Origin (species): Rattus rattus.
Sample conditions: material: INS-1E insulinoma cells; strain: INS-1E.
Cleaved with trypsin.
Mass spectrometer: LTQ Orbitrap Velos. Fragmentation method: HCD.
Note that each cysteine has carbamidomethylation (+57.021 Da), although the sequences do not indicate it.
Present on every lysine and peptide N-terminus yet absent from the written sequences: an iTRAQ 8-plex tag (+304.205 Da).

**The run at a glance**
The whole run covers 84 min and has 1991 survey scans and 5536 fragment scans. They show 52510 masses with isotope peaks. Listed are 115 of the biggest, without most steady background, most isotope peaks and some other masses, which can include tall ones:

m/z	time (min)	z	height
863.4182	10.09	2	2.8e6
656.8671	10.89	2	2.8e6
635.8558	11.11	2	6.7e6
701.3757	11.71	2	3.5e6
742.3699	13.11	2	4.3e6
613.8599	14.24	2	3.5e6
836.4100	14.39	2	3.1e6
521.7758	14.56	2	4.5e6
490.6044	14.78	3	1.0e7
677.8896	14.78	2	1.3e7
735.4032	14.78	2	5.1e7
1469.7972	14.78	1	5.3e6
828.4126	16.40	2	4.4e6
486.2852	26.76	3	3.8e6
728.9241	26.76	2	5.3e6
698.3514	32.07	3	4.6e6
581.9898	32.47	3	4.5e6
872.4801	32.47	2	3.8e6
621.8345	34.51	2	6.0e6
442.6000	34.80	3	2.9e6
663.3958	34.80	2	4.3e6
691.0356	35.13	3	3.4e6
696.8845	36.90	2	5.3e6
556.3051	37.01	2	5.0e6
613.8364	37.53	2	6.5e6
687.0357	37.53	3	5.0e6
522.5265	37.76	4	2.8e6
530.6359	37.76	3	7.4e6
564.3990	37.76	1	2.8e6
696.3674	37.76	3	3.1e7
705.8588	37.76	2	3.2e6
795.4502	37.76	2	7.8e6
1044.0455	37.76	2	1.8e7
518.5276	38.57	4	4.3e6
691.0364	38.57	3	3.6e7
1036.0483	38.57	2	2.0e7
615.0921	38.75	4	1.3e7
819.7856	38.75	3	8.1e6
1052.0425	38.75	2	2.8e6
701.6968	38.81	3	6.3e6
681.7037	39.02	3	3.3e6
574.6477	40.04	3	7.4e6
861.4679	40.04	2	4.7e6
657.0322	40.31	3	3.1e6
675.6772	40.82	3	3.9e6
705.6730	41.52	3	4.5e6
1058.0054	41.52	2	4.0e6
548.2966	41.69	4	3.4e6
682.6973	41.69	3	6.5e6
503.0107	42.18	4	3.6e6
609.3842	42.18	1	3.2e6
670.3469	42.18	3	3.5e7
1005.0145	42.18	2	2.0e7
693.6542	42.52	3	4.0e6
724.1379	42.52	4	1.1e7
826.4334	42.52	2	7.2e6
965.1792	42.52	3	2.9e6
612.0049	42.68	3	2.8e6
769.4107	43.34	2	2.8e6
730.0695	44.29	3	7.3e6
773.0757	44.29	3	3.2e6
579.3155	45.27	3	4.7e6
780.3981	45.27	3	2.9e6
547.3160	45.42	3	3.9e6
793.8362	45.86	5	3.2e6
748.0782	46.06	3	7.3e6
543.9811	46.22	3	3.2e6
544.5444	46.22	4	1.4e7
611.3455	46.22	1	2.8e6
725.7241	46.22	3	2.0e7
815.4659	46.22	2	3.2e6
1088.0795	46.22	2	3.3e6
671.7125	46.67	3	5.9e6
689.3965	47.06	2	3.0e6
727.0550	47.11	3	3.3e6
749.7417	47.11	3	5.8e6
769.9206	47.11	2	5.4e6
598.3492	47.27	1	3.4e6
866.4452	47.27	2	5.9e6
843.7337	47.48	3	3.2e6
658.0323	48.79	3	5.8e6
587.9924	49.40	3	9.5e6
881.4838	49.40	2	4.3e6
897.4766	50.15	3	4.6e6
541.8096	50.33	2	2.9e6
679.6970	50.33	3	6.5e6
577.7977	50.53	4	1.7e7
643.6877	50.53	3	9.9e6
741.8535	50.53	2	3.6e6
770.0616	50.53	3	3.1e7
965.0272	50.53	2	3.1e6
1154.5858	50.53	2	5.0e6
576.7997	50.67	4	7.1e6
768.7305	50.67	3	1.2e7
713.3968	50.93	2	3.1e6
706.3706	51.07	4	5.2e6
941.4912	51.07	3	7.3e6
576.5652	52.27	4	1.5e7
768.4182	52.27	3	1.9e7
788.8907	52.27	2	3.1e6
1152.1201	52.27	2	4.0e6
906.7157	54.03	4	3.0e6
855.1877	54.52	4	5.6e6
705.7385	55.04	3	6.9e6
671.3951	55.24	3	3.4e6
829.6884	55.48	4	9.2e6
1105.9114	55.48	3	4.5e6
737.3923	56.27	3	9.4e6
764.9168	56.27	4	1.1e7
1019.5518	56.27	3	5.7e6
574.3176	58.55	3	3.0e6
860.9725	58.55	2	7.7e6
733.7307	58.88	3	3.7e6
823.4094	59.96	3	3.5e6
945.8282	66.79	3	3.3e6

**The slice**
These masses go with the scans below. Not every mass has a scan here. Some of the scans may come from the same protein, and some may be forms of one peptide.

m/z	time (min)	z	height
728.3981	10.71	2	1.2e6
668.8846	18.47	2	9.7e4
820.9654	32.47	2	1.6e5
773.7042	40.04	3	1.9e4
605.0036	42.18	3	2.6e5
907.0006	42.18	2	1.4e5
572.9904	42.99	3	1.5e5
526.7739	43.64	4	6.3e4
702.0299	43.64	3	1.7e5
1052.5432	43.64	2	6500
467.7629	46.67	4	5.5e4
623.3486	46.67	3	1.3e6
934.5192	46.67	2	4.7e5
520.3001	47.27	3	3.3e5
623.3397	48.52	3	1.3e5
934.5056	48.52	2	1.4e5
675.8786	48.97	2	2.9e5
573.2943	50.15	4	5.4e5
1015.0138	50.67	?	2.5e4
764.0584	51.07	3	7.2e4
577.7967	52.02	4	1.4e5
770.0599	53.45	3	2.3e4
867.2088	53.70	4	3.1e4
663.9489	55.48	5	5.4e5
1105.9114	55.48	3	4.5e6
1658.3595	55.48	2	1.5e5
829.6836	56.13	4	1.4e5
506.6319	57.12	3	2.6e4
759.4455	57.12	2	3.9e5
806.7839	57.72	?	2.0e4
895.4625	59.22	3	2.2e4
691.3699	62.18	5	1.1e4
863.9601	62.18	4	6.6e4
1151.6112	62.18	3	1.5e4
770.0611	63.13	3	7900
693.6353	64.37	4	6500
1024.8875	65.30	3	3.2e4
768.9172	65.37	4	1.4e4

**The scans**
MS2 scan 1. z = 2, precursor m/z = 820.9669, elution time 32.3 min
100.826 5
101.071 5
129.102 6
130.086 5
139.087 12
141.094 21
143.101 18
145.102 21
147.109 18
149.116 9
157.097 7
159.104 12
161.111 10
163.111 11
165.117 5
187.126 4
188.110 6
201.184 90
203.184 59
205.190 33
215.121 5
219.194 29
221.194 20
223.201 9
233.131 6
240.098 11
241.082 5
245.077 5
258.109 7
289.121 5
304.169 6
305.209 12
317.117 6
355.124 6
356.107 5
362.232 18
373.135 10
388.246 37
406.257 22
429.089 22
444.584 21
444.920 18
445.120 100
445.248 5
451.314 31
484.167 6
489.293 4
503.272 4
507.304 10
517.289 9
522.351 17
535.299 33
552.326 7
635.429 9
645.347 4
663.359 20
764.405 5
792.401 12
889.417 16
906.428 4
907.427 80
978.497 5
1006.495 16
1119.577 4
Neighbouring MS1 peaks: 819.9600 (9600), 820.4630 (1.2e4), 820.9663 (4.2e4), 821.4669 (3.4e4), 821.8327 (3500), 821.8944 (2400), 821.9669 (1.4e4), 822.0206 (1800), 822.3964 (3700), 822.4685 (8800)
First choice: TEQEDVLAK [very high, 99%]
Fragment assignments:
mz,ion
101.071,Imm-Q
305.209,cleaved tag
355.124,internal QED-H2O
373.135,internal QED
406.257,b1
451.314,y1
507.304,a2
517.289,b2-H2O
522.351,y2
535.299,b2
635.429,y3
645.347,b3-H2O
663.359,b3
764.405,a4
792.401,b4
889.417,b5-H2O
907.427,b5
978.497,a6
1006.495,b6
1119.577,b7

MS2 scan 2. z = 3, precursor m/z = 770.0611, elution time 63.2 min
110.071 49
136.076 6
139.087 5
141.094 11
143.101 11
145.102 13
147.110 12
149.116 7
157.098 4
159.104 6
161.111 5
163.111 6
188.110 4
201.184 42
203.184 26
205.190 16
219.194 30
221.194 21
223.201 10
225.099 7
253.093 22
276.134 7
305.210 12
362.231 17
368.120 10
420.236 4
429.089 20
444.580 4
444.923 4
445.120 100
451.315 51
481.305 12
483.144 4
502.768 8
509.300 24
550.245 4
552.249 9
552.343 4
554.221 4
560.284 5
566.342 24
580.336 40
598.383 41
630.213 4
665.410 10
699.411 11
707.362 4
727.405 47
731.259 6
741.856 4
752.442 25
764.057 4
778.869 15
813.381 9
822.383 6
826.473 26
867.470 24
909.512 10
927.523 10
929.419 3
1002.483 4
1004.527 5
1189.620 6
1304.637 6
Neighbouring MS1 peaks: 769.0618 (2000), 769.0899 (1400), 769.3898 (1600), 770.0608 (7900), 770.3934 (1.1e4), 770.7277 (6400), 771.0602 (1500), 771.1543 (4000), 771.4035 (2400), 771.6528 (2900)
First choice: GFAFVTFDDHDSVDK [very high, 99%]
Fragment assignments:
mz,ion
110.071,Imm-H
225.099,internal DH-CO
253.093,internal DH
305.210,cleaved tag
362.231,b1
368.120,internal DDH
451.315,y1
481.305,a2
483.144,internal DDHD
502.768,y6++
509.300,b2
552.343,a3
560.284,y7++
566.342,y2
580.336,b3
665.410,y3
699.411,a4
727.405,b4
741.856,y10++
752.442,y4
764.057,parent-H2O+++
778.869,b11++
813.381,b12-H2O++
822.383,b12++
826.473,b5
867.470,y5
909.512,b6-H2O
927.523,b6
929.419,b14++
1004.527,y6
1189.620,b8
1304.637,b9

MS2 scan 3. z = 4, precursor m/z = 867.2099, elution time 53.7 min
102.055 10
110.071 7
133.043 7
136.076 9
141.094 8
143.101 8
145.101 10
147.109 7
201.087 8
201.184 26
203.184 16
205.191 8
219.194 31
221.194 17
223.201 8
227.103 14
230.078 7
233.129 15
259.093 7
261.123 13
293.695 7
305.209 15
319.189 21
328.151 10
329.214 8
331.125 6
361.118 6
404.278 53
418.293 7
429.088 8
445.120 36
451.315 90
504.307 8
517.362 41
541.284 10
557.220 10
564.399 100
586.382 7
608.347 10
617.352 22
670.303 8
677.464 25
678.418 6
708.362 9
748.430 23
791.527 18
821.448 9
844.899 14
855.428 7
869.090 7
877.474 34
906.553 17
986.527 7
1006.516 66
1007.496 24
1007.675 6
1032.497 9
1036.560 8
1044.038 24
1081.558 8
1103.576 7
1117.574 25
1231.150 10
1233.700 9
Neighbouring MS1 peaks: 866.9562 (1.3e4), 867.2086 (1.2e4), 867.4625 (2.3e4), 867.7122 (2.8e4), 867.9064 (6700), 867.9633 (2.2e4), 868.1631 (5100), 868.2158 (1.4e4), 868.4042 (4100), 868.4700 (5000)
First choice: VICAEEPYICKDFPETNNILK [high, 90%]
Fragment assignments:
mz,ion
102.055,Imm-E
133.043,Imm-C(cam)
136.076,Imm-Y
201.087,internal AE
227.103,internal EP
233.129,internal PY-CO
259.093,internal EE
261.123,internal PY
305.209,cleaved tag
328.151,internal PET
361.118,internal CAE
404.278,b1
451.315,y1
517.362,b2
564.399,y2
608.347,y8-NH3++
708.362,internal CKD
748.430,b4
791.527,y4
821.448,internal ICKD
855.428,internal CKDF
877.474,b5
986.527,b11++
1006.516,b6
1044.038,b12++
1081.558,internal PYICKD
1103.576,b7
1117.574,b13++

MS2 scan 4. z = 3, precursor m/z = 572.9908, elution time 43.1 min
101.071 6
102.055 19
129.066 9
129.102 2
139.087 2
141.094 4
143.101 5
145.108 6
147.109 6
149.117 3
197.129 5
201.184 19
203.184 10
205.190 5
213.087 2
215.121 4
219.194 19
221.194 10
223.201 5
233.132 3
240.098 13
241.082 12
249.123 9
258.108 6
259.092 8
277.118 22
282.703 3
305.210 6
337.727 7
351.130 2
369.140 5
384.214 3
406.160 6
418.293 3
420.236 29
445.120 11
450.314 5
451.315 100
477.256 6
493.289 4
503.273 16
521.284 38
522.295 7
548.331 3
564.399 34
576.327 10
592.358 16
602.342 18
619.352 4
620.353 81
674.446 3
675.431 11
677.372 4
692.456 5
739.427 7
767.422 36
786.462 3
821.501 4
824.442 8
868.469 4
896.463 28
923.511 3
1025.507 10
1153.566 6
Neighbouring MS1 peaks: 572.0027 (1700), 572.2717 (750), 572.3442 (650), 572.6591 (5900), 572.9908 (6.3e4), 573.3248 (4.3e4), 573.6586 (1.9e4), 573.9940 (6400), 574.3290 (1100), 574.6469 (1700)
First choice: DTVFEEQIK [very high, 99%]
Fragment assignments:
mz,ion
101.071,Imm-Q
102.055,Imm-E
240.098,internal EQ-H2O
241.082,internal EE-H2O
249.123,internal FE-CO
258.108,internal EQ
259.092,internal EE
277.118,internal FE
282.703,y2++
305.210,cleaved tag
406.160,internal FEE
420.236,b1
451.315,y1
493.289,a2
503.273,b2-H2O
521.284,b2
522.295,b2 M+1
564.399,y2
592.358,a3
602.342,b3-H2O
620.353,b3
674.446,y3-H2O
675.431,y3-NH3
692.456,y3
739.427,a4
767.422,b4
821.501,y4
868.469,a5
896.463,b5
1025.507,b6
1153.566,b7

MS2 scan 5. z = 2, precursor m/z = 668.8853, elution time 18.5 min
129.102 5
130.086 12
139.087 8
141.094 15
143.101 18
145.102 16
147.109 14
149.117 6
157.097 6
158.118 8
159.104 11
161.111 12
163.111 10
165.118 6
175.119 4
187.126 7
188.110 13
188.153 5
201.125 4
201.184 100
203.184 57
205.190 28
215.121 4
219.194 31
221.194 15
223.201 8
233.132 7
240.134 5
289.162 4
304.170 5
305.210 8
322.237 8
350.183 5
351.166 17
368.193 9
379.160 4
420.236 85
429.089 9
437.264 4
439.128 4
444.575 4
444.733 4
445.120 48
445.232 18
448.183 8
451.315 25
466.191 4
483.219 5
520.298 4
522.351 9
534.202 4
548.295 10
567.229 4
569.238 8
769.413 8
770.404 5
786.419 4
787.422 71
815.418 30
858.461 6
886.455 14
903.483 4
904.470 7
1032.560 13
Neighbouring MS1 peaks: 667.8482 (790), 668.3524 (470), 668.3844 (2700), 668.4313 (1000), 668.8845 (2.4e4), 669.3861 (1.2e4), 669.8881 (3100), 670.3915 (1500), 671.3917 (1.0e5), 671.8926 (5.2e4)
First choice: QDGPSPK [low, 50%]
Fragment assignments:
mz,ion
305.210,cleaved tag
451.315,y1
520.298,a2
548.295,b2
858.461,a6
886.455,b6
904.470,y6

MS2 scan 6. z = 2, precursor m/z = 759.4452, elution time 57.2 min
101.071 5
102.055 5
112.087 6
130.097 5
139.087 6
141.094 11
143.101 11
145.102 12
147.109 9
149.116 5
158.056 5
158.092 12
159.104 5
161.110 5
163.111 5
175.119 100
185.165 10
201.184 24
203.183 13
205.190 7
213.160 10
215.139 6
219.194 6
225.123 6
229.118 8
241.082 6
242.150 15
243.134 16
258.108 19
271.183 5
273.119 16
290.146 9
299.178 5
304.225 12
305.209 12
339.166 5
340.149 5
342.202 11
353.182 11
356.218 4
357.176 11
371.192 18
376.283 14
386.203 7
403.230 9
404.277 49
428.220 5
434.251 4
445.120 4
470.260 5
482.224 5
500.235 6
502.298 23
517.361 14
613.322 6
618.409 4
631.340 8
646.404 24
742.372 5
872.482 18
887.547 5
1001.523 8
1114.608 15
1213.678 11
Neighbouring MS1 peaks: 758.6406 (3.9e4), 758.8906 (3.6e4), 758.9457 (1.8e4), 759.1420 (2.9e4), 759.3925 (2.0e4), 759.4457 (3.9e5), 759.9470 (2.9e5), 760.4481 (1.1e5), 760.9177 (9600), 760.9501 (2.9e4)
First choice: VLELQEVIDR [very high, 99%]
Fragment assignments:
mz,ion
101.071,Imm-Q
102.055,Imm-E
112.087,Imm-R-NH3
158.092,y1-NH3
175.119,y1
185.165,internal VI-CO
213.160,internal VI
215.139,internal LE-CO
225.123,internal LE-H2O
229.118,internal EV
242.150,internal LQ
243.134,internal LE
258.108,internal QE
273.119,y2-NH3
290.146,y2
305.209,cleaved tag
339.166,internal QEV-H2O
342.202,internal EVI
353.182,internal ELQ-H2O
356.218,internal LEL
357.176,internal QEV
371.192,internal ELQ
376.283,a1
386.203,y3-NH3
403.230,y3
404.277,b1
470.260,internal LQEV
500.235,internal ELQE
502.298,y4
517.361,b2
618.409,a3
631.340,y5
646.404,b3
742.372,y6-NH3
872.482,y7
887.547,b5
1001.523,y8
1114.608,y9

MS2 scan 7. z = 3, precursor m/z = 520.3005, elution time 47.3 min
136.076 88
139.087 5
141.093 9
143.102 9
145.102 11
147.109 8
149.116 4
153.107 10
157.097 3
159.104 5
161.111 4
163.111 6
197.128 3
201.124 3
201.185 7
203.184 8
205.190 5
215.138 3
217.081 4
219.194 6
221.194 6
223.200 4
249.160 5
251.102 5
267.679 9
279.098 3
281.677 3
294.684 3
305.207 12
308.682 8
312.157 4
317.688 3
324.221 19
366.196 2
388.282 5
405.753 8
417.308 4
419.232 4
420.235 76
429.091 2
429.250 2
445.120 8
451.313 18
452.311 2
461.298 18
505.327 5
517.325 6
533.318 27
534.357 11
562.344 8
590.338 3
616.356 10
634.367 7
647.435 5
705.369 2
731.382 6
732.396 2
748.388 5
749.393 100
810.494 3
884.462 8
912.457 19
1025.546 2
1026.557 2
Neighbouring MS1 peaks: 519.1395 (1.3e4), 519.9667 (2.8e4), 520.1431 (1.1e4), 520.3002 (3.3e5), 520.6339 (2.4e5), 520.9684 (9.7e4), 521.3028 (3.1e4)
First choice: no confident match

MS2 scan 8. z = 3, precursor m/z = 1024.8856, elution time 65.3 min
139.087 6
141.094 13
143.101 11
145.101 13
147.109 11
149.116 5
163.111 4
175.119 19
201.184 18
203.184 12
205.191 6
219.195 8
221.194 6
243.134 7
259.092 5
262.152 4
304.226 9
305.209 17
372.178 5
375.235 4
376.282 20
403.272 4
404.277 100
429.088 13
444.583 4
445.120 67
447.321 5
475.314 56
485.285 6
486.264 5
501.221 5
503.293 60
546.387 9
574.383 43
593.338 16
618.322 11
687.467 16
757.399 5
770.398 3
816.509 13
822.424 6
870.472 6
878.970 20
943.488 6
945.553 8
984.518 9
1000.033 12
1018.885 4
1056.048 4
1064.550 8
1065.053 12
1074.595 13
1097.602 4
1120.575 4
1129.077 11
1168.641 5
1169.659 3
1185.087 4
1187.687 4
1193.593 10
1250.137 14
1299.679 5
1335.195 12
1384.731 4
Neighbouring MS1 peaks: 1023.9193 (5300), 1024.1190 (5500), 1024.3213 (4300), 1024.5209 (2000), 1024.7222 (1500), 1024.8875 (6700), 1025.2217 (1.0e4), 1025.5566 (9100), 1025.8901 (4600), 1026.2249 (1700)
First choice: VAVLEEELELSNQEALNLRDQLSR [very high, 99%]
Fragment assignments:
mz,ion
175.119,y1
243.134,internal LE
259.092,internal EE
262.152,y2
305.209,cleaved tag
372.178,internal LEE
375.235,y3
376.282,a1
404.277,b1
447.321,a2
475.314,b2
485.285,y4-H2O
486.264,y4-NH3
501.221,internal LEEE
503.293,y4
546.387,a3
574.383,b3
593.338,y10++
618.322,y5
687.467,b4
757.399,y6-NH3
770.398,y13-NH3++
816.509,b5
822.424,y14++
870.472,y7-NH3
878.970,y15++
943.488,y16++
945.553,b6
984.518,y8-NH3
1000.033,y17++
1018.885,parent-H2O+++
1056.048,y18-NH3++
1064.550,y18++
1065.053,y18++ M+1
1074.595,b7
1097.602,y9-NH3
1120.575,y19-NH3++
1129.077,y19++
1168.641,y10-NH3
1169.659,b8-H2O
1185.087,y20-NH3++
1187.687,b8
1193.593,y20++
1250.137,y21++
1299.679,y22++
1335.195,y23++

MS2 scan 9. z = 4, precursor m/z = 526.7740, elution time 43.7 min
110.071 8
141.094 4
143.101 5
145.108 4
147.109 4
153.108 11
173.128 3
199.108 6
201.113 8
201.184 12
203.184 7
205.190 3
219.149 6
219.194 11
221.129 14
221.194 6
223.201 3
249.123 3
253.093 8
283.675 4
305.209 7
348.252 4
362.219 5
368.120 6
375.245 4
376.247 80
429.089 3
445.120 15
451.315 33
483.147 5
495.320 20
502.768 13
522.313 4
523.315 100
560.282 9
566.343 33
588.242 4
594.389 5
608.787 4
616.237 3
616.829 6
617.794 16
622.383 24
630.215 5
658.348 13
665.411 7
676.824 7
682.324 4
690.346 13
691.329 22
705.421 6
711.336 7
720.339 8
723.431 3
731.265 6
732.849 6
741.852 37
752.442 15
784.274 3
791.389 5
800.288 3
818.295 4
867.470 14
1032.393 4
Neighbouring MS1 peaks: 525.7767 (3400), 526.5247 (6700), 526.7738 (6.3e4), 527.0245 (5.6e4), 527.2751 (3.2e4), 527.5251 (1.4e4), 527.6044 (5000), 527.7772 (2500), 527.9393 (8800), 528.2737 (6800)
Against scan 2, the neutral mass is about 204.09 Da lighter. Shared peaks include scan 2's y1, y2, y3, y4, y5, y6++, y7++ and y10++. Moved by the same mass, divided by the ion's charge: that scan's b3 to 376.247 (b1 here), b4 to 523.315 (b2 here), b5 to 622.383 (b3 here), b6 to 723.431 (b4 here), b11++ to 676.824 (b9++ here).
First choice: AFVTFDDHDSVDK [very high, 99%]
Fragment assignments:
mz,ion
110.071,Imm-H
221.129,internal TF-CO
249.123,internal TF
253.093,internal DH
283.675,y2++
305.209,cleaved tag
348.252,a1
368.120,internal DDH
376.247,b1
451.315,y1
483.147,internal DDHD
495.320,a2
502.768,y6++
523.315,b2
560.282,y7++
566.343,y2
594.389,a3
608.787,y8-H2O++
617.794,y8++
622.383,b3
665.411,y3
676.824,b9++
682.324,y9-H2O++
691.329,y9++
705.421,b4-H2O
711.336,b10-H2O++
720.339,b10++
723.431,b4
732.849,y10-H2O++
741.852,y10++
752.442,y4
791.389,y11++
867.470,y5

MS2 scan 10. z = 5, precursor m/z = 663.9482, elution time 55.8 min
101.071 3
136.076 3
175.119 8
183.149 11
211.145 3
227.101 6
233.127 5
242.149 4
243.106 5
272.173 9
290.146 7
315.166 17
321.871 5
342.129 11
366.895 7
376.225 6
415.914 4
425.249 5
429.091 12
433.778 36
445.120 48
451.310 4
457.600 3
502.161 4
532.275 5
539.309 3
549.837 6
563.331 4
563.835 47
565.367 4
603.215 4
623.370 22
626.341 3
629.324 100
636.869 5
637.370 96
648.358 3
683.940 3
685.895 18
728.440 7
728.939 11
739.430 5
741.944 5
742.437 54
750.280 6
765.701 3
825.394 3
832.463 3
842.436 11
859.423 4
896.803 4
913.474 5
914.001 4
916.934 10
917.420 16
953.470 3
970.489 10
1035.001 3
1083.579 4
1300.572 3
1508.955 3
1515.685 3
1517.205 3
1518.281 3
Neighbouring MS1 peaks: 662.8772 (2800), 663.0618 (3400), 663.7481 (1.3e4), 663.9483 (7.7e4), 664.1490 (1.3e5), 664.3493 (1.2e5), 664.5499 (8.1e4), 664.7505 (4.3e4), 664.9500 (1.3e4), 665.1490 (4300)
First choice: EKPYFPIPEDCTFIQNVPLEDR [very high, 99%]
Fragment assignments:
mz,ion
101.071,Imm-Q
136.076,Imm-Y
175.119,y1
183.149,internal PI-CO
211.145,internal PI
227.101,internal PE
242.149,internal IQ
243.106,internal QN
290.146,y2
315.166,y5++
342.129,internal PED
433.778,b2++
502.161,internal PEDC
532.275,y4
563.835,b4++
603.215,internal PEDCT
629.324,y5
637.370,b5++
685.895,b6++
742.437,b7++
750.280,internal PEDCTF
825.394,y7-NH3
842.436,y7
916.934,y15++
953.470,y8-NH3
970.489,y8
1035.001,b12-NH3++
1083.579,y9

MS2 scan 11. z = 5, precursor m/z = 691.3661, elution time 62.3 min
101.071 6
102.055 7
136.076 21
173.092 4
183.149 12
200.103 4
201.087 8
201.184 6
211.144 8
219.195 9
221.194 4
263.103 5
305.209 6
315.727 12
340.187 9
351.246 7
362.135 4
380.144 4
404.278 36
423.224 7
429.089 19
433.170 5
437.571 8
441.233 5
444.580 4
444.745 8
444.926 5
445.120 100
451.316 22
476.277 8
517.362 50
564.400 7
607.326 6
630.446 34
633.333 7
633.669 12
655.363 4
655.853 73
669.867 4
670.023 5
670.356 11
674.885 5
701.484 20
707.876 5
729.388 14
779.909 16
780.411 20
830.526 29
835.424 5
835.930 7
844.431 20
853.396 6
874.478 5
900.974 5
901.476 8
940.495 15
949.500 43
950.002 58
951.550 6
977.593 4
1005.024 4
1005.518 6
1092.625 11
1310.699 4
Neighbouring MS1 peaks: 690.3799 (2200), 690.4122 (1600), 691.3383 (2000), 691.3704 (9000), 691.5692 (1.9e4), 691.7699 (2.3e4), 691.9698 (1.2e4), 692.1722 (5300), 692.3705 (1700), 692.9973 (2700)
First choice: VILAEFDYTAQPLETFPFDQSKER [very high, 99%]
Fragment assignments:
mz,ion
101.071,Imm-Q
102.055,Imm-E
136.076,Imm-Y
173.092,internal TA
183.149,internal PL-CO
200.103,internal AQ
201.087,internal AE
211.144,internal PL
263.103,internal FD
305.209,cleaved tag
340.187,internal PLE
362.135,internal DYT-H2O
380.144,internal DYT
404.278,b1
437.571,y8+++
441.233,internal PLET
476.277,y5++
517.362,b2
607.326,y7++
630.446,b3
633.333,y13+++
633.669,y13+++ M+1
655.853,y8++
701.484,b4
729.388,y9++
779.909,y10++
780.411,y10++ M+1
830.526,b5
835.424,y11-H2O++
835.930,y11-H2O++ M+1
844.431,y11++
900.974,y12++
901.476,y12++ M+1
940.495,y13-H2O++
949.500,y13++
950.002,y13++ M+1
951.550,y5
977.593,b6
1005.024,y14-NH3++
1005.518,y14-NH3++ M+1
1092.625,b7
1310.699,y8

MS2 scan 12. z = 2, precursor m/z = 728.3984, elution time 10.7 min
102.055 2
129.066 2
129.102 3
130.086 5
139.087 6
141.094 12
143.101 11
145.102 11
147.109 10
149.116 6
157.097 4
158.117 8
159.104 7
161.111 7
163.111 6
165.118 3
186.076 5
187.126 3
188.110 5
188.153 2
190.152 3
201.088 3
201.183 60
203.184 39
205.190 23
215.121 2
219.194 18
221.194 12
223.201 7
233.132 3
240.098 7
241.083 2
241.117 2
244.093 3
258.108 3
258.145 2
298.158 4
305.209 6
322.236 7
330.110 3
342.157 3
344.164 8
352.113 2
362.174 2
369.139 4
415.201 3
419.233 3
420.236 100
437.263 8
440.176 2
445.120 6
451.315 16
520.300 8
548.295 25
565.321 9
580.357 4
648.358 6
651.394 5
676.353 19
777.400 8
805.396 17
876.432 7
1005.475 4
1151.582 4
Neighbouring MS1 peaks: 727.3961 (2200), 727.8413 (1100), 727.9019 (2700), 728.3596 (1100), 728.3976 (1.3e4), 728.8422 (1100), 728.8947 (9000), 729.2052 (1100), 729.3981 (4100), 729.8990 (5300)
First choice: DQQEAEK [very high, 99%]
Fragment assignments:
mz,ion
102.055,Imm-E
305.209,cleaved tag
420.236,b1
451.315,y1
520.300,a2
548.295,b2
580.357,y2
648.358,a3
651.394,y3
676.353,b3
777.400,a4
805.396,b4
876.432,b5
1005.475,b6

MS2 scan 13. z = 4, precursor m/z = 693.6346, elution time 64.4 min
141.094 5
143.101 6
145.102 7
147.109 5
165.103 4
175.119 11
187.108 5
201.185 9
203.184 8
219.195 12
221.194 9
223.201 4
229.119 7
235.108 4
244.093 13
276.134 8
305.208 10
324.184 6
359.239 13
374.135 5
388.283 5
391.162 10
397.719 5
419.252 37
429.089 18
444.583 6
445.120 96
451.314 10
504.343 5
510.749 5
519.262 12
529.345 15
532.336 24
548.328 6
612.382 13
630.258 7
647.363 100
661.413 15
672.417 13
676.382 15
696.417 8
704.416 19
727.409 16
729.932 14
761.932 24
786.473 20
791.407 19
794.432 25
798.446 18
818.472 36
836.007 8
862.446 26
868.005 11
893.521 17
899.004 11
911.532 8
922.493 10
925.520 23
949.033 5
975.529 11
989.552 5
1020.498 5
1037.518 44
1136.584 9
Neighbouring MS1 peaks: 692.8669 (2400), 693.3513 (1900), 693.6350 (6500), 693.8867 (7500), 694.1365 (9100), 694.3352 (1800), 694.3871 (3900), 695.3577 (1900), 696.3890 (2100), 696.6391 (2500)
First choice: NLDFQDVLDKLADM[Oxidation]GIAIR [very high, 99%]
Fragment assignments:
mz,ion
175.119,y1
229.119,internal LD
244.093,internal QD
276.134,internal FQ
305.208,cleaved tag
359.239,y3
391.162,internal DFQ
419.252,b1
504.343,a2
529.345,y5
532.336,b2
548.328,internal DK
612.382,y6-CH4SO
647.363,b3
661.413,internal LDK
672.417,y10-CH4SO++
676.382,y6
704.416,y10++
727.409,y7-CH4SO
729.932,y11-CH4SO++
761.932,y11++
786.473,y12-CH4SO++
791.407,y7
794.432,b4
798.446,y8-CH4SO
818.472,y12++
836.007,y13-CH4SO++
862.446,y8
868.005,y13++
893.521,y14-CH4SO++
899.004,b10++
911.532,y9-CH4SO
922.493,b5
925.520,y14++
975.529,y9
989.552,y15++
1020.498,b6-NH3
1037.518,b6
1136.584,b7

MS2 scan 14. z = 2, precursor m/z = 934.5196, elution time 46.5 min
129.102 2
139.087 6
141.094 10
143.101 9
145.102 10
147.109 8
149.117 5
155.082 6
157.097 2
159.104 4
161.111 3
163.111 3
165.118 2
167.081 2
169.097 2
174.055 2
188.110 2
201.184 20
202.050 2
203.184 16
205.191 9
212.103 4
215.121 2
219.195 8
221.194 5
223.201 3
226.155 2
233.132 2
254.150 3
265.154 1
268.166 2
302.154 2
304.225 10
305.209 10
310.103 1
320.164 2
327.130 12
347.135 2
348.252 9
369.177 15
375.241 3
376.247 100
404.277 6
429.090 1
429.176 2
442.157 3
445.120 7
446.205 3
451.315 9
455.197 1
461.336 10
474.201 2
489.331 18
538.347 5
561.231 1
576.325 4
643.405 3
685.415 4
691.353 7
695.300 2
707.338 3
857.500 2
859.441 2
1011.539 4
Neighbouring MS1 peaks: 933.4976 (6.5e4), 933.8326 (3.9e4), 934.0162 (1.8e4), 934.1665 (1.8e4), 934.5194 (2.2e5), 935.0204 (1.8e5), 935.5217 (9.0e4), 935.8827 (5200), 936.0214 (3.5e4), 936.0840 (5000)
First choice: ALPGVDPNDFSK [very high, 99%]
Fragment assignments:
mz,ion
254.150,internal PGV
268.166,internal LPG
305.209,cleaved tag
327.130,internal DPN
348.252,a1
369.177,internal PGVD
376.247,b1
442.157,internal DPND
451.315,y1
461.336,a2
474.201,internal PNDF
489.331,b2
538.347,y2
561.231,internal PNDFS
643.405,b4
685.415,y3
857.500,b6
1011.539,y6

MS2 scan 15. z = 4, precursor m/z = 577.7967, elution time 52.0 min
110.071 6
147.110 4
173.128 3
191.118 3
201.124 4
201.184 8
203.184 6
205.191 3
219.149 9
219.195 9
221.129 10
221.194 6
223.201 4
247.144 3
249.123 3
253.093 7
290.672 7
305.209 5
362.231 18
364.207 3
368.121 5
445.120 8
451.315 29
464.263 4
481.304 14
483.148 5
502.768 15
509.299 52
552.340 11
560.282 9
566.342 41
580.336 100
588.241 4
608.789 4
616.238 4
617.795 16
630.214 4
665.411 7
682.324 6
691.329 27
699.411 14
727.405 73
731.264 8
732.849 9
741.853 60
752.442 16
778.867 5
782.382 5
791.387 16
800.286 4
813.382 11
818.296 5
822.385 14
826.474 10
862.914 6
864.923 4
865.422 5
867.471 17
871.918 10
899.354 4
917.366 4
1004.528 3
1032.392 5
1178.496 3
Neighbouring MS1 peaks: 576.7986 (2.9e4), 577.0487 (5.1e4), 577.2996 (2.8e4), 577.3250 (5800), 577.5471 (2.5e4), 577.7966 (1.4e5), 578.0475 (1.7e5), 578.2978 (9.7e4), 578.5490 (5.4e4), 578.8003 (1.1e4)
Same neutral mass as scan 2, at another charge, but 11 min earlier. The peaks in common include scan 2's y2, y3, y4, y5, y6, y6++, y7++ and y10++.
First choice: GFAFVTFDDHDSVDK [very high, 99%]
Fragment assignments:
mz,ion
110.071,Imm-H
173.128,internal VT-CO
201.124,internal VT
219.149,internal FV-CO
221.129,internal TF-CO
247.144,internal FV
249.123,internal TF
253.093,internal DH
305.209,cleaved tag
362.231,b1
368.121,internal DDH
451.315,y1
481.304,a2
483.148,internal DDHD
502.768,y6++
509.299,b2
552.340,a3
560.282,y7++
566.342,y2
580.336,b3
608.789,y8-H2O++
617.795,y8++
665.411,y3
682.324,y9-H2O++
691.329,y9++
699.411,a4
727.405,b4
732.849,y10-H2O++
741.853,y10++
752.442,y4
778.867,b11++
782.382,y11-H2O++
791.387,y11++
813.382,b12-H2O++
822.385,b12++
826.474,b5
862.914,b13-H2O++
864.923,y12++
865.422,y12++ M+1
867.471,y5
871.918,b13++
1004.528,y6

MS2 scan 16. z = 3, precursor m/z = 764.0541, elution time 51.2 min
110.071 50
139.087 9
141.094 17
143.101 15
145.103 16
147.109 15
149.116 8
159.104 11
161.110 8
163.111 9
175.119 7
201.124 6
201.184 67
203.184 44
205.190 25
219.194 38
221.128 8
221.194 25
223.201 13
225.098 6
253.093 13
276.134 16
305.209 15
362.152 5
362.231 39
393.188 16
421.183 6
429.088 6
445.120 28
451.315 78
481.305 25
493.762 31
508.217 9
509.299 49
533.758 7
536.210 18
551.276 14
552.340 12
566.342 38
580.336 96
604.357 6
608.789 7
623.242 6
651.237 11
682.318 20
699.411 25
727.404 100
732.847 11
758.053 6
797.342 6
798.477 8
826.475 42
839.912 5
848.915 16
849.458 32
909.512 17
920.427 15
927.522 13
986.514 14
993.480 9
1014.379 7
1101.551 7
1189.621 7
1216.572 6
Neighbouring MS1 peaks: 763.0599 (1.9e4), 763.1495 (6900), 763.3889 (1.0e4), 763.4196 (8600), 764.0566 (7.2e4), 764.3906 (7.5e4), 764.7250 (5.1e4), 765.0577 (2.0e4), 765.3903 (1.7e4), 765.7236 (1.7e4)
Against scan 15, the neutral mass is about 18.02 Da lighter. The peaks in common include that scan's b1, b2, b3, b4, b5, y1 and y2. Shifted by that mass, divided by the ion's charge: scan 15's y5 to 849.458, y6 to 986.514, y6++ to 493.762, y7++ to 551.276, y8++ to 608.789.
First choice: GFAFVTFDDHD[Dehydrated]SVDK [low, 55%] or GFAFVTFDDHDS[Dehydrated]VDK [very low, 35%]
Fragment assignments (first sequence):
mz,ion
110.071,Imm-H
201.124,internal VT
225.098,internal DH-CO
253.093,internal DH
305.209,cleaved tag
362.231,b1
421.183,internal HD[Dehydrated]SV
451.315,y1
481.305,a2
493.762,y6++
509.299,b2
551.276,y7++
552.340,a3
566.342,y2
580.336,b3
608.789,y8++
682.318,y9++
699.411,a4
727.404,b4
732.847,y10++
758.053,parent-H2O+++
798.477,a5
826.475,b5
849.458,y5
909.512,b6-H2O
920.427,b14++
927.522,b6
986.514,y6
1101.551,y7
1189.621,b8
1216.572,y8

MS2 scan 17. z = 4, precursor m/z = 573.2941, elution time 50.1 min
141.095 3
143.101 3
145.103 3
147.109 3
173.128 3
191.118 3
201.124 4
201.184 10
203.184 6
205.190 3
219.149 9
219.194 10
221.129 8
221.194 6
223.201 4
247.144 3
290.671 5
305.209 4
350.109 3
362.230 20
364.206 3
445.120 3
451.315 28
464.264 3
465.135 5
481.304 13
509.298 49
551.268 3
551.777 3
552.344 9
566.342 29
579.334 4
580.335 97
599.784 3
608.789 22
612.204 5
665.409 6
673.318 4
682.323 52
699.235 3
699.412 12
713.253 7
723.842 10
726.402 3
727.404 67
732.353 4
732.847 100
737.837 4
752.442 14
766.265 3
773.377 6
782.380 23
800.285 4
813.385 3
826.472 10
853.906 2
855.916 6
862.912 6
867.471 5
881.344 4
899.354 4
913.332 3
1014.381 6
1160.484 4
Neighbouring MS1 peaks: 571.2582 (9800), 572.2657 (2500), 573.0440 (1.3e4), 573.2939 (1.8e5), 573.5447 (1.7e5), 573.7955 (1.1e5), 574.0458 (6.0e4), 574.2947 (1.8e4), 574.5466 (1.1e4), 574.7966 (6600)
Against scan 15, this peptide measures about 18.01 Da lighter. Shared peaks include that scan's b3, b4, b5, y1, y2, y3, y4 and y5. Moved by the same mass, divided by the ion's charge: that scan's b12++ to 813.385, b13++ to 862.912, y7++ to 551.268, y8++ to 608.789, y9++ to 682.323.
First choice: GFAFVTFDD[Dehydrated]HDSVDK [low, 60%] or GFAFVTFD[Dehydrated]DHDSVDK [very low, 20%]
Fragment assignments (first sequence):
mz,ion
173.128,internal VT-CO
201.124,internal VT
219.149,internal FV-CO
247.144,internal FV
305.209,cleaved tag
350.109,internal DD[Dehydrated]H
362.230,b1
451.315,y1
465.135,internal DD[Dehydrated]HD
481.304,a2
509.298,b2
551.268,y7++
551.777,y7++ M+1
552.344,a3
566.342,y2
580.335,b3
599.784,y8-H2O++
608.789,y8++
665.409,y3
673.318,y9-H2O++
682.323,y9++
699.412,a4
723.842,y10-H2O++
727.404,b4
732.847,y10++
752.442,y4
773.377,y11-H2O++
782.380,y11++
813.385,b12++
826.472,b5
853.906,b13-H2O++
855.916,y12++
862.912,b13++
867.471,y5

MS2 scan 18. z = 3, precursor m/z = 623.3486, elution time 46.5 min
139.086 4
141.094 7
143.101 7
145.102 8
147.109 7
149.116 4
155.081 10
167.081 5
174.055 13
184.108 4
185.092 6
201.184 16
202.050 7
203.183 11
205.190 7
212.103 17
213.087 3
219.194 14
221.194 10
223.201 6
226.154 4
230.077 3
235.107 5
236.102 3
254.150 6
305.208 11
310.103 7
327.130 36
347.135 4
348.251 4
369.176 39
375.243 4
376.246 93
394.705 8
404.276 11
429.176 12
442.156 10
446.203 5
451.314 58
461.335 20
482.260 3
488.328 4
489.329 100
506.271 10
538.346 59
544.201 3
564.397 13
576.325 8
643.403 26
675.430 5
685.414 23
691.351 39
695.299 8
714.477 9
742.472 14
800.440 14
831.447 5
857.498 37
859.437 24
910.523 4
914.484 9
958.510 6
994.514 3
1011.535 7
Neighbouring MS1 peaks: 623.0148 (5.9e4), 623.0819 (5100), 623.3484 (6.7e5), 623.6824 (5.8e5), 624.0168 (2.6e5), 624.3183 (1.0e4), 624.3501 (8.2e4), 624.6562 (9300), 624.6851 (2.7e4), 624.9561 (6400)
Same neutral mass as scan 14, in a different charge state and at about the same time. Recurring here: that scan's b1, b2, b4, b6, y1, y2, y3 and y6.
First choice: ALPGVDPNDFSK [very high, 99%]
Fragment assignments:
mz,ion
155.081,internal PG
184.108,internal PN-CO
185.092,internal DP-CO
212.103,internal PN
213.087,internal DP
230.077,internal ND
235.107,internal FS
254.150,internal PGV
305.208,cleaved tag
327.130,internal DPN
348.251,a1
369.176,internal PGVD
376.246,b1
442.156,internal DPND
451.314,y1
461.335,a2
489.329,b2
506.271,y6++
538.346,y2
643.403,b4
685.414,y3
714.477,a5
742.472,b5
800.440,y4
857.498,b6
914.484,y5
994.514,y6-NH3
1011.535,y6

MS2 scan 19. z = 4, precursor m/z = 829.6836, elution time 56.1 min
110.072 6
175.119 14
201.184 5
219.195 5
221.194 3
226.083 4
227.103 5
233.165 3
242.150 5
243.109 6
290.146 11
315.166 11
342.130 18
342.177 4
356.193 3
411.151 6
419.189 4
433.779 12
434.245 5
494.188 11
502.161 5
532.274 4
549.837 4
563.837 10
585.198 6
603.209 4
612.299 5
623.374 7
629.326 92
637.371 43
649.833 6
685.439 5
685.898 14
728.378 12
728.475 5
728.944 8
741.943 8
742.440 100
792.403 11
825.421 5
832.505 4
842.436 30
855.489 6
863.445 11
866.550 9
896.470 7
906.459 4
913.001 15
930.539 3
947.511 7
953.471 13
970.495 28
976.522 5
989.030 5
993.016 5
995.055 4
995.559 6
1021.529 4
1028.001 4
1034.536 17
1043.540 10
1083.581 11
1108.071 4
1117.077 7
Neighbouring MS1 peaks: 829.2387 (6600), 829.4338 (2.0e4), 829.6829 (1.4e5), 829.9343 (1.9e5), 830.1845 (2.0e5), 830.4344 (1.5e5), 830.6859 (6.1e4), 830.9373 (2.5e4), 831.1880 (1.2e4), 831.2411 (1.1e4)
The same neutral mass as scan 10, at another charge and at about the same time. Recurring here: that scan's y1, y2, y4, y5, y5++, y7, y8 and y9.
First choice: EKPYFPIPEDCTFIQNVPLEDR [very high, 99%]
Fragment assignments:
mz,ion
175.119,y1
227.103,internal PE
242.150,internal IQ
243.109,internal QN
290.146,y2
315.166,y5++
342.130,internal PED
342.177,internal QNV
356.193,internal IQN
419.189,y3
433.779,b2++
502.161,internal PEDC
532.274,y4
563.837,b4++
603.209,internal PEDCT
612.299,y5-NH3
629.326,y5
637.371,b5++
685.898,b6++
742.440,b7++
825.421,parent-NH3++++
842.436,y7
855.489,b9++
866.550,b2
913.001,b10++
953.471,y8-NH3
970.495,y8
993.016,b11++
1034.536,b12-H2O++
1043.540,b12++
1083.581,y9
1108.071,b13-H2O++
1117.077,b13++

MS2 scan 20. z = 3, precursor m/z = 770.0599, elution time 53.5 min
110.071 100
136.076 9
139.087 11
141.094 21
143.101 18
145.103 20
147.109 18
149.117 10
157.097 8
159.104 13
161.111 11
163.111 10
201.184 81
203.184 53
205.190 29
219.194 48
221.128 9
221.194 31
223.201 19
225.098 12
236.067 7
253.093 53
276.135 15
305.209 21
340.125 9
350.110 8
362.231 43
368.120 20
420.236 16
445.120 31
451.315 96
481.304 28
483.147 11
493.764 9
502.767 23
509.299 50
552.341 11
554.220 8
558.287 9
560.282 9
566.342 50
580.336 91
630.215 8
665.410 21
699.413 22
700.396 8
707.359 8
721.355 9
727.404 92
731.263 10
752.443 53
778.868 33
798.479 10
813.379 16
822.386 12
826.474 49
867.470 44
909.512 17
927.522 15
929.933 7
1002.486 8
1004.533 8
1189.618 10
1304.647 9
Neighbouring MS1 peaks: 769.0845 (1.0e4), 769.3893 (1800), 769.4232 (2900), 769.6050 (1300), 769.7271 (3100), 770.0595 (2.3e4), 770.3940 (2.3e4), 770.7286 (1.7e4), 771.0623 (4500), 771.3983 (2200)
The same neutral mass as scan 15, in a different charge state. Shared peaks include scan 15's y1, y2, y3, y4, y5, y6, y6++ and y7++.
First choice: GFAFVTFDDHDSVDK [very high, 99%]
Fragment assignments:
mz,ion
110.071,Imm-H
225.098,internal DH-CO
253.093,internal DH
305.209,cleaved tag
340.125,internal HDS
362.231,b1
368.120,internal DDH
451.315,y1
481.304,a2
483.147,internal DDHD
493.764,y6-H2O++
502.767,y6++
509.299,b2
552.341,a3
560.282,y7++
566.342,y2
580.336,b3
665.410,y3
699.413,a4
721.355,b10++
727.404,b4
752.443,y4
778.868,b11++
798.479,a5
813.379,b12-H2O++
822.386,b12++
826.474,b5
867.470,y5
909.512,b6-H2O
927.522,b6
1004.533,y6
1189.618,b8
1304.647,b9

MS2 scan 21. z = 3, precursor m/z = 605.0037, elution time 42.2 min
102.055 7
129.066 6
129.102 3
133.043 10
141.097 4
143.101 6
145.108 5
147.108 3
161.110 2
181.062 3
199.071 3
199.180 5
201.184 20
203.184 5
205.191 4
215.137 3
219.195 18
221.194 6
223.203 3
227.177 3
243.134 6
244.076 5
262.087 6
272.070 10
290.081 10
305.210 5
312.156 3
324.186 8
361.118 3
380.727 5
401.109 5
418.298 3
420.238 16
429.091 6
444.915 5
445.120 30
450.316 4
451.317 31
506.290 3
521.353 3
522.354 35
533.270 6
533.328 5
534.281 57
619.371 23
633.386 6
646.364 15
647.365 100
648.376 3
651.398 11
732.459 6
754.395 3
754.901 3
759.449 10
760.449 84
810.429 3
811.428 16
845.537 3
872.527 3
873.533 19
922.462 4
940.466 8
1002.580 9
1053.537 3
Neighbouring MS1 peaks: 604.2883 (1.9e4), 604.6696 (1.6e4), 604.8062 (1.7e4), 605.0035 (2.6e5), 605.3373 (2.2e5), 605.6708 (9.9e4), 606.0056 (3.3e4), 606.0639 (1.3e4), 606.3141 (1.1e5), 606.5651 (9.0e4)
First choice: DNILIECEAK [very high, 99%]
Fragment assignments:
mz,ion
102.055,Imm-E
133.043,Imm-C(cam)
199.180,internal IL-CO
215.137,internal IE-CO
227.177,internal IL
243.134,internal IE
262.087,internal EC-CO
272.070,internal EC-H2O
290.081,internal EC
305.210,cleaved tag
361.118,internal CEA
420.238,b1
451.317,y1
506.290,a2
522.354,y2
534.281,b2
619.371,a3
633.386,y3-H2O
647.365,b3
648.376,b3 M+1
651.398,y3
732.459,a4
760.449,b4
811.428,y4
845.537,a5
873.533,b5
922.462,y5-H2O
940.466,y5
1002.580,b6

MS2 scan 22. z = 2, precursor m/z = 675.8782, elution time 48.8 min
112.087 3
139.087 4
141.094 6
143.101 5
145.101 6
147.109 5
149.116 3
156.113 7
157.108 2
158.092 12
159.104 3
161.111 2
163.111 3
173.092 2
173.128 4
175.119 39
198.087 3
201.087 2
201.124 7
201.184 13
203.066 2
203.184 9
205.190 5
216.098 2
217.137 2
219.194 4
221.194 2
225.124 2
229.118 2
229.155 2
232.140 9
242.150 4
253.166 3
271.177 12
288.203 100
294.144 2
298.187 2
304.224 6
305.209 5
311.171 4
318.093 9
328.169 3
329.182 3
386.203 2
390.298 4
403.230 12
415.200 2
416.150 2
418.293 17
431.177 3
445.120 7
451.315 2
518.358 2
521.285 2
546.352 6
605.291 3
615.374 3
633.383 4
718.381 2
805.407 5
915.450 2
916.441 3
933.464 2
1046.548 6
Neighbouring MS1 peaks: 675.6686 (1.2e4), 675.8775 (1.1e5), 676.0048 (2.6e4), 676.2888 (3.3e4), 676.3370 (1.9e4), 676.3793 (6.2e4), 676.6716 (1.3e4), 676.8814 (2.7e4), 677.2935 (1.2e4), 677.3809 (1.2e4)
First choice: LQSLSDDLR [very high, 99%]
Fragment assignments:
mz,ion
112.087,Imm-R-NH3
157.108,y1-H2O
158.092,y1-NH3
173.128,internal SL-CO
175.119,y1
198.087,internal QS-H2O
201.124,internal SL
203.066,internal SD
216.098,internal QS
229.118,internal DL
271.177,y2-NH3
288.203,y2
294.144,y5-H2O++
305.209,cleaved tag
311.171,internal QSL-H2O
318.093,internal SDD
329.182,internal QSL
386.203,y3-NH3
390.298,a1
403.230,y3
418.293,b1
431.177,internal LSDD
518.358,a2
546.352,b2
605.291,y5
615.374,b3-H2O
633.383,b3
718.381,y6
805.407,y7
915.450,y8-H2O
916.441,y8-NH3
933.464,y8

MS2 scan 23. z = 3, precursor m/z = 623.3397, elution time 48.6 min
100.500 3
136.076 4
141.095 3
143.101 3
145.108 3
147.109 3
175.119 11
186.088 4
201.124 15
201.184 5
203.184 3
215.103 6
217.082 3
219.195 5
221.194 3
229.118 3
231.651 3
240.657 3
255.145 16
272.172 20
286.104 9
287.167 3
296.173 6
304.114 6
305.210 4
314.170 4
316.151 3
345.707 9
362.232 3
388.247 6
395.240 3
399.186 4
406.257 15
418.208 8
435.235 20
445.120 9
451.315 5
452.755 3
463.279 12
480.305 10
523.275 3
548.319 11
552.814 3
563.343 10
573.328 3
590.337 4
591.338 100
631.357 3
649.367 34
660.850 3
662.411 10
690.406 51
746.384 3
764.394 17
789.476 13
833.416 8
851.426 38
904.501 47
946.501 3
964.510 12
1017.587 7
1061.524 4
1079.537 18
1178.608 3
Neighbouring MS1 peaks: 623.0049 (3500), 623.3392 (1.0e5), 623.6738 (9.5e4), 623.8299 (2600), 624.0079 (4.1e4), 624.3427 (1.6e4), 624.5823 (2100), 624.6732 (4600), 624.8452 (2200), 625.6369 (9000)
First choice: TGQVVDISDTIYPR [very high, 99%]
Fragment assignments:
mz,ion
136.076,Imm-Y
175.119,y1
186.088,internal GQ
201.124,internal IS
215.103,internal VD
217.082,internal DT
229.118,internal DI
255.145,y2-NH3
272.172,y2
286.104,internal SDT-H2O
304.114,internal SDT
305.210,cleaved tag
314.170,internal VVD
316.151,internal DIS
406.257,b1
418.208,y3-NH3
435.235,y3
463.279,b2
548.319,y4
563.343,a3
573.328,b3-H2O
591.338,b3
631.357,y5-H2O
649.367,y5
662.411,a4
690.406,b4
746.384,y6-H2O
764.394,y6
789.476,b5
833.416,y7-H2O
851.426,y7
904.501,b6
946.501,y8-H2O
964.510,y8
1017.587,b7
1061.524,y9-H2O
1079.537,y9
1178.608,y10

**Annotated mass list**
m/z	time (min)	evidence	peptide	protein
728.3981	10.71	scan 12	DQQEAEK	Dync1h1
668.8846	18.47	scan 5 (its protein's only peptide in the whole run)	QDGPSPK (only a guess)	Unc5a, if the peptide is right (rests on one peptide)
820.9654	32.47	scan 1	TEQEDVLAK	Pde4d
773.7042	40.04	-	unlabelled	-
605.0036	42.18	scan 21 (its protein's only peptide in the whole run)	DNILIECEAK	Nfasc (rests on one peptide)
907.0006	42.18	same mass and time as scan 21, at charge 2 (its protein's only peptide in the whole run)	DNILIECEAK	Nfasc (rests on one peptide)
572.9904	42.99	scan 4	DTVFEEQIK	Myo5a
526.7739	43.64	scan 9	AFVTFDDHDSVDK	Hnrnpa1
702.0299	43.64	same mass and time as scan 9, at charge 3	AFVTFDDHDSVDK	Hnrnpa1
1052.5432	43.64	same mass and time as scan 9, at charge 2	AFVTFDDHDSVDK	Hnrnpa1
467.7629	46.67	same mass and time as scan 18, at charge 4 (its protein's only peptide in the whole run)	ALPGVDPNDFSK	Psme4 (rests on one peptide)
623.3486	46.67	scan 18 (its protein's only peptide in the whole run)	ALPGVDPNDFSK	Psme4 (rests on one peptide)
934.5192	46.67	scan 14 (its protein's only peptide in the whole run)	ALPGVDPNDFSK	Psme4 (rests on one peptide)
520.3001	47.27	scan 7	unlabelled	-
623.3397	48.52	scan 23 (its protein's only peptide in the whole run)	TGQVVDISDTIYPR	Xiap (rests on one peptide)
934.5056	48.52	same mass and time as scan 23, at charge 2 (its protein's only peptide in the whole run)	TGQVVDISDTIYPR	Xiap (rests on one peptide)
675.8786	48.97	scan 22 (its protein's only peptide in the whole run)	LQSLSDDLR	Lrrc40 (rests on one peptide)
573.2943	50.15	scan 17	GFAFVTFDD[Dehydrated]HDSVDK (site uncertain)	Hnrnpa1
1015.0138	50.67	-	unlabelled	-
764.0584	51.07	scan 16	GFAFVTFDDHD[Dehydrated]SVDK (site uncertain)	Hnrnpa1
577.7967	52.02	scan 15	GFAFVTFDDHDSVDK	Hnrnpa1
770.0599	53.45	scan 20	GFAFVTFDDHDSVDK	Hnrnpa1
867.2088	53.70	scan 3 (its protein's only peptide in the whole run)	VICAEEPYICKDFPETNNILK	Gmps (rests on one peptide)
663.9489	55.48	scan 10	EKPYFPIPEDCTFIQNVPLEDR	Hnrnpu
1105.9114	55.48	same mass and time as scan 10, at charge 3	EKPYFPIPEDCTFIQNVPLEDR	Hnrnpu
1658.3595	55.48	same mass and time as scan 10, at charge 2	EKPYFPIPEDCTFIQNVPLEDR	Hnrnpu
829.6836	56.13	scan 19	EKPYFPIPEDCTFIQNVPLEDR	Hnrnpu
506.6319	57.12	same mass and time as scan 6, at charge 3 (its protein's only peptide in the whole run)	VLELQEVIDR	Ppfia1 (rests on one peptide)
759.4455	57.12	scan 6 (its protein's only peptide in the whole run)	VLELQEVIDR	Ppfia1 (rests on one peptide)
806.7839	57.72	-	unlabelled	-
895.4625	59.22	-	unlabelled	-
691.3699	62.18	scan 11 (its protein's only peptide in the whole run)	VILAEFDYTAQPLETFPFDQSKER	Sqor (rests on one peptide)
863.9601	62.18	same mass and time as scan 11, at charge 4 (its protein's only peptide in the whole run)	VILAEFDYTAQPLETFPFDQSKER	Sqor (rests on one peptide)
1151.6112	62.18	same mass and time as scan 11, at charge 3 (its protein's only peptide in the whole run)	VILAEFDYTAQPLETFPFDQSKER	Sqor (rests on one peptide)
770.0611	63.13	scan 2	GFAFVTFDDHDSVDK	Hnrnpa1
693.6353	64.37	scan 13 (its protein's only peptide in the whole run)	NLDFQDVLDKLADM[Oxidation]GIAIR	Rtcb (rests on one peptide)
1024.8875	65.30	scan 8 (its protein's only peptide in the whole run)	VAVLEEELELSNQEALNLRDQLSR	RCG54528 (A6JB13) (rests on one peptide)
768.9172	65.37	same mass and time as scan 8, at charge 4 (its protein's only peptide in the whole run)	VAVLEEELELSNQEALNLRDQLSR	RCG54528 (A6JB13) (rests on one peptide)

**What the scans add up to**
- Scans 2, 9, 15, 16, 17 and 20: 2 peptides of Heterogeneous nuclear ribonucleoprotein A1 (Hnrnpa1, P04256, Rattus norvegicus). These scans cover residues 147-161 of its 320 residues.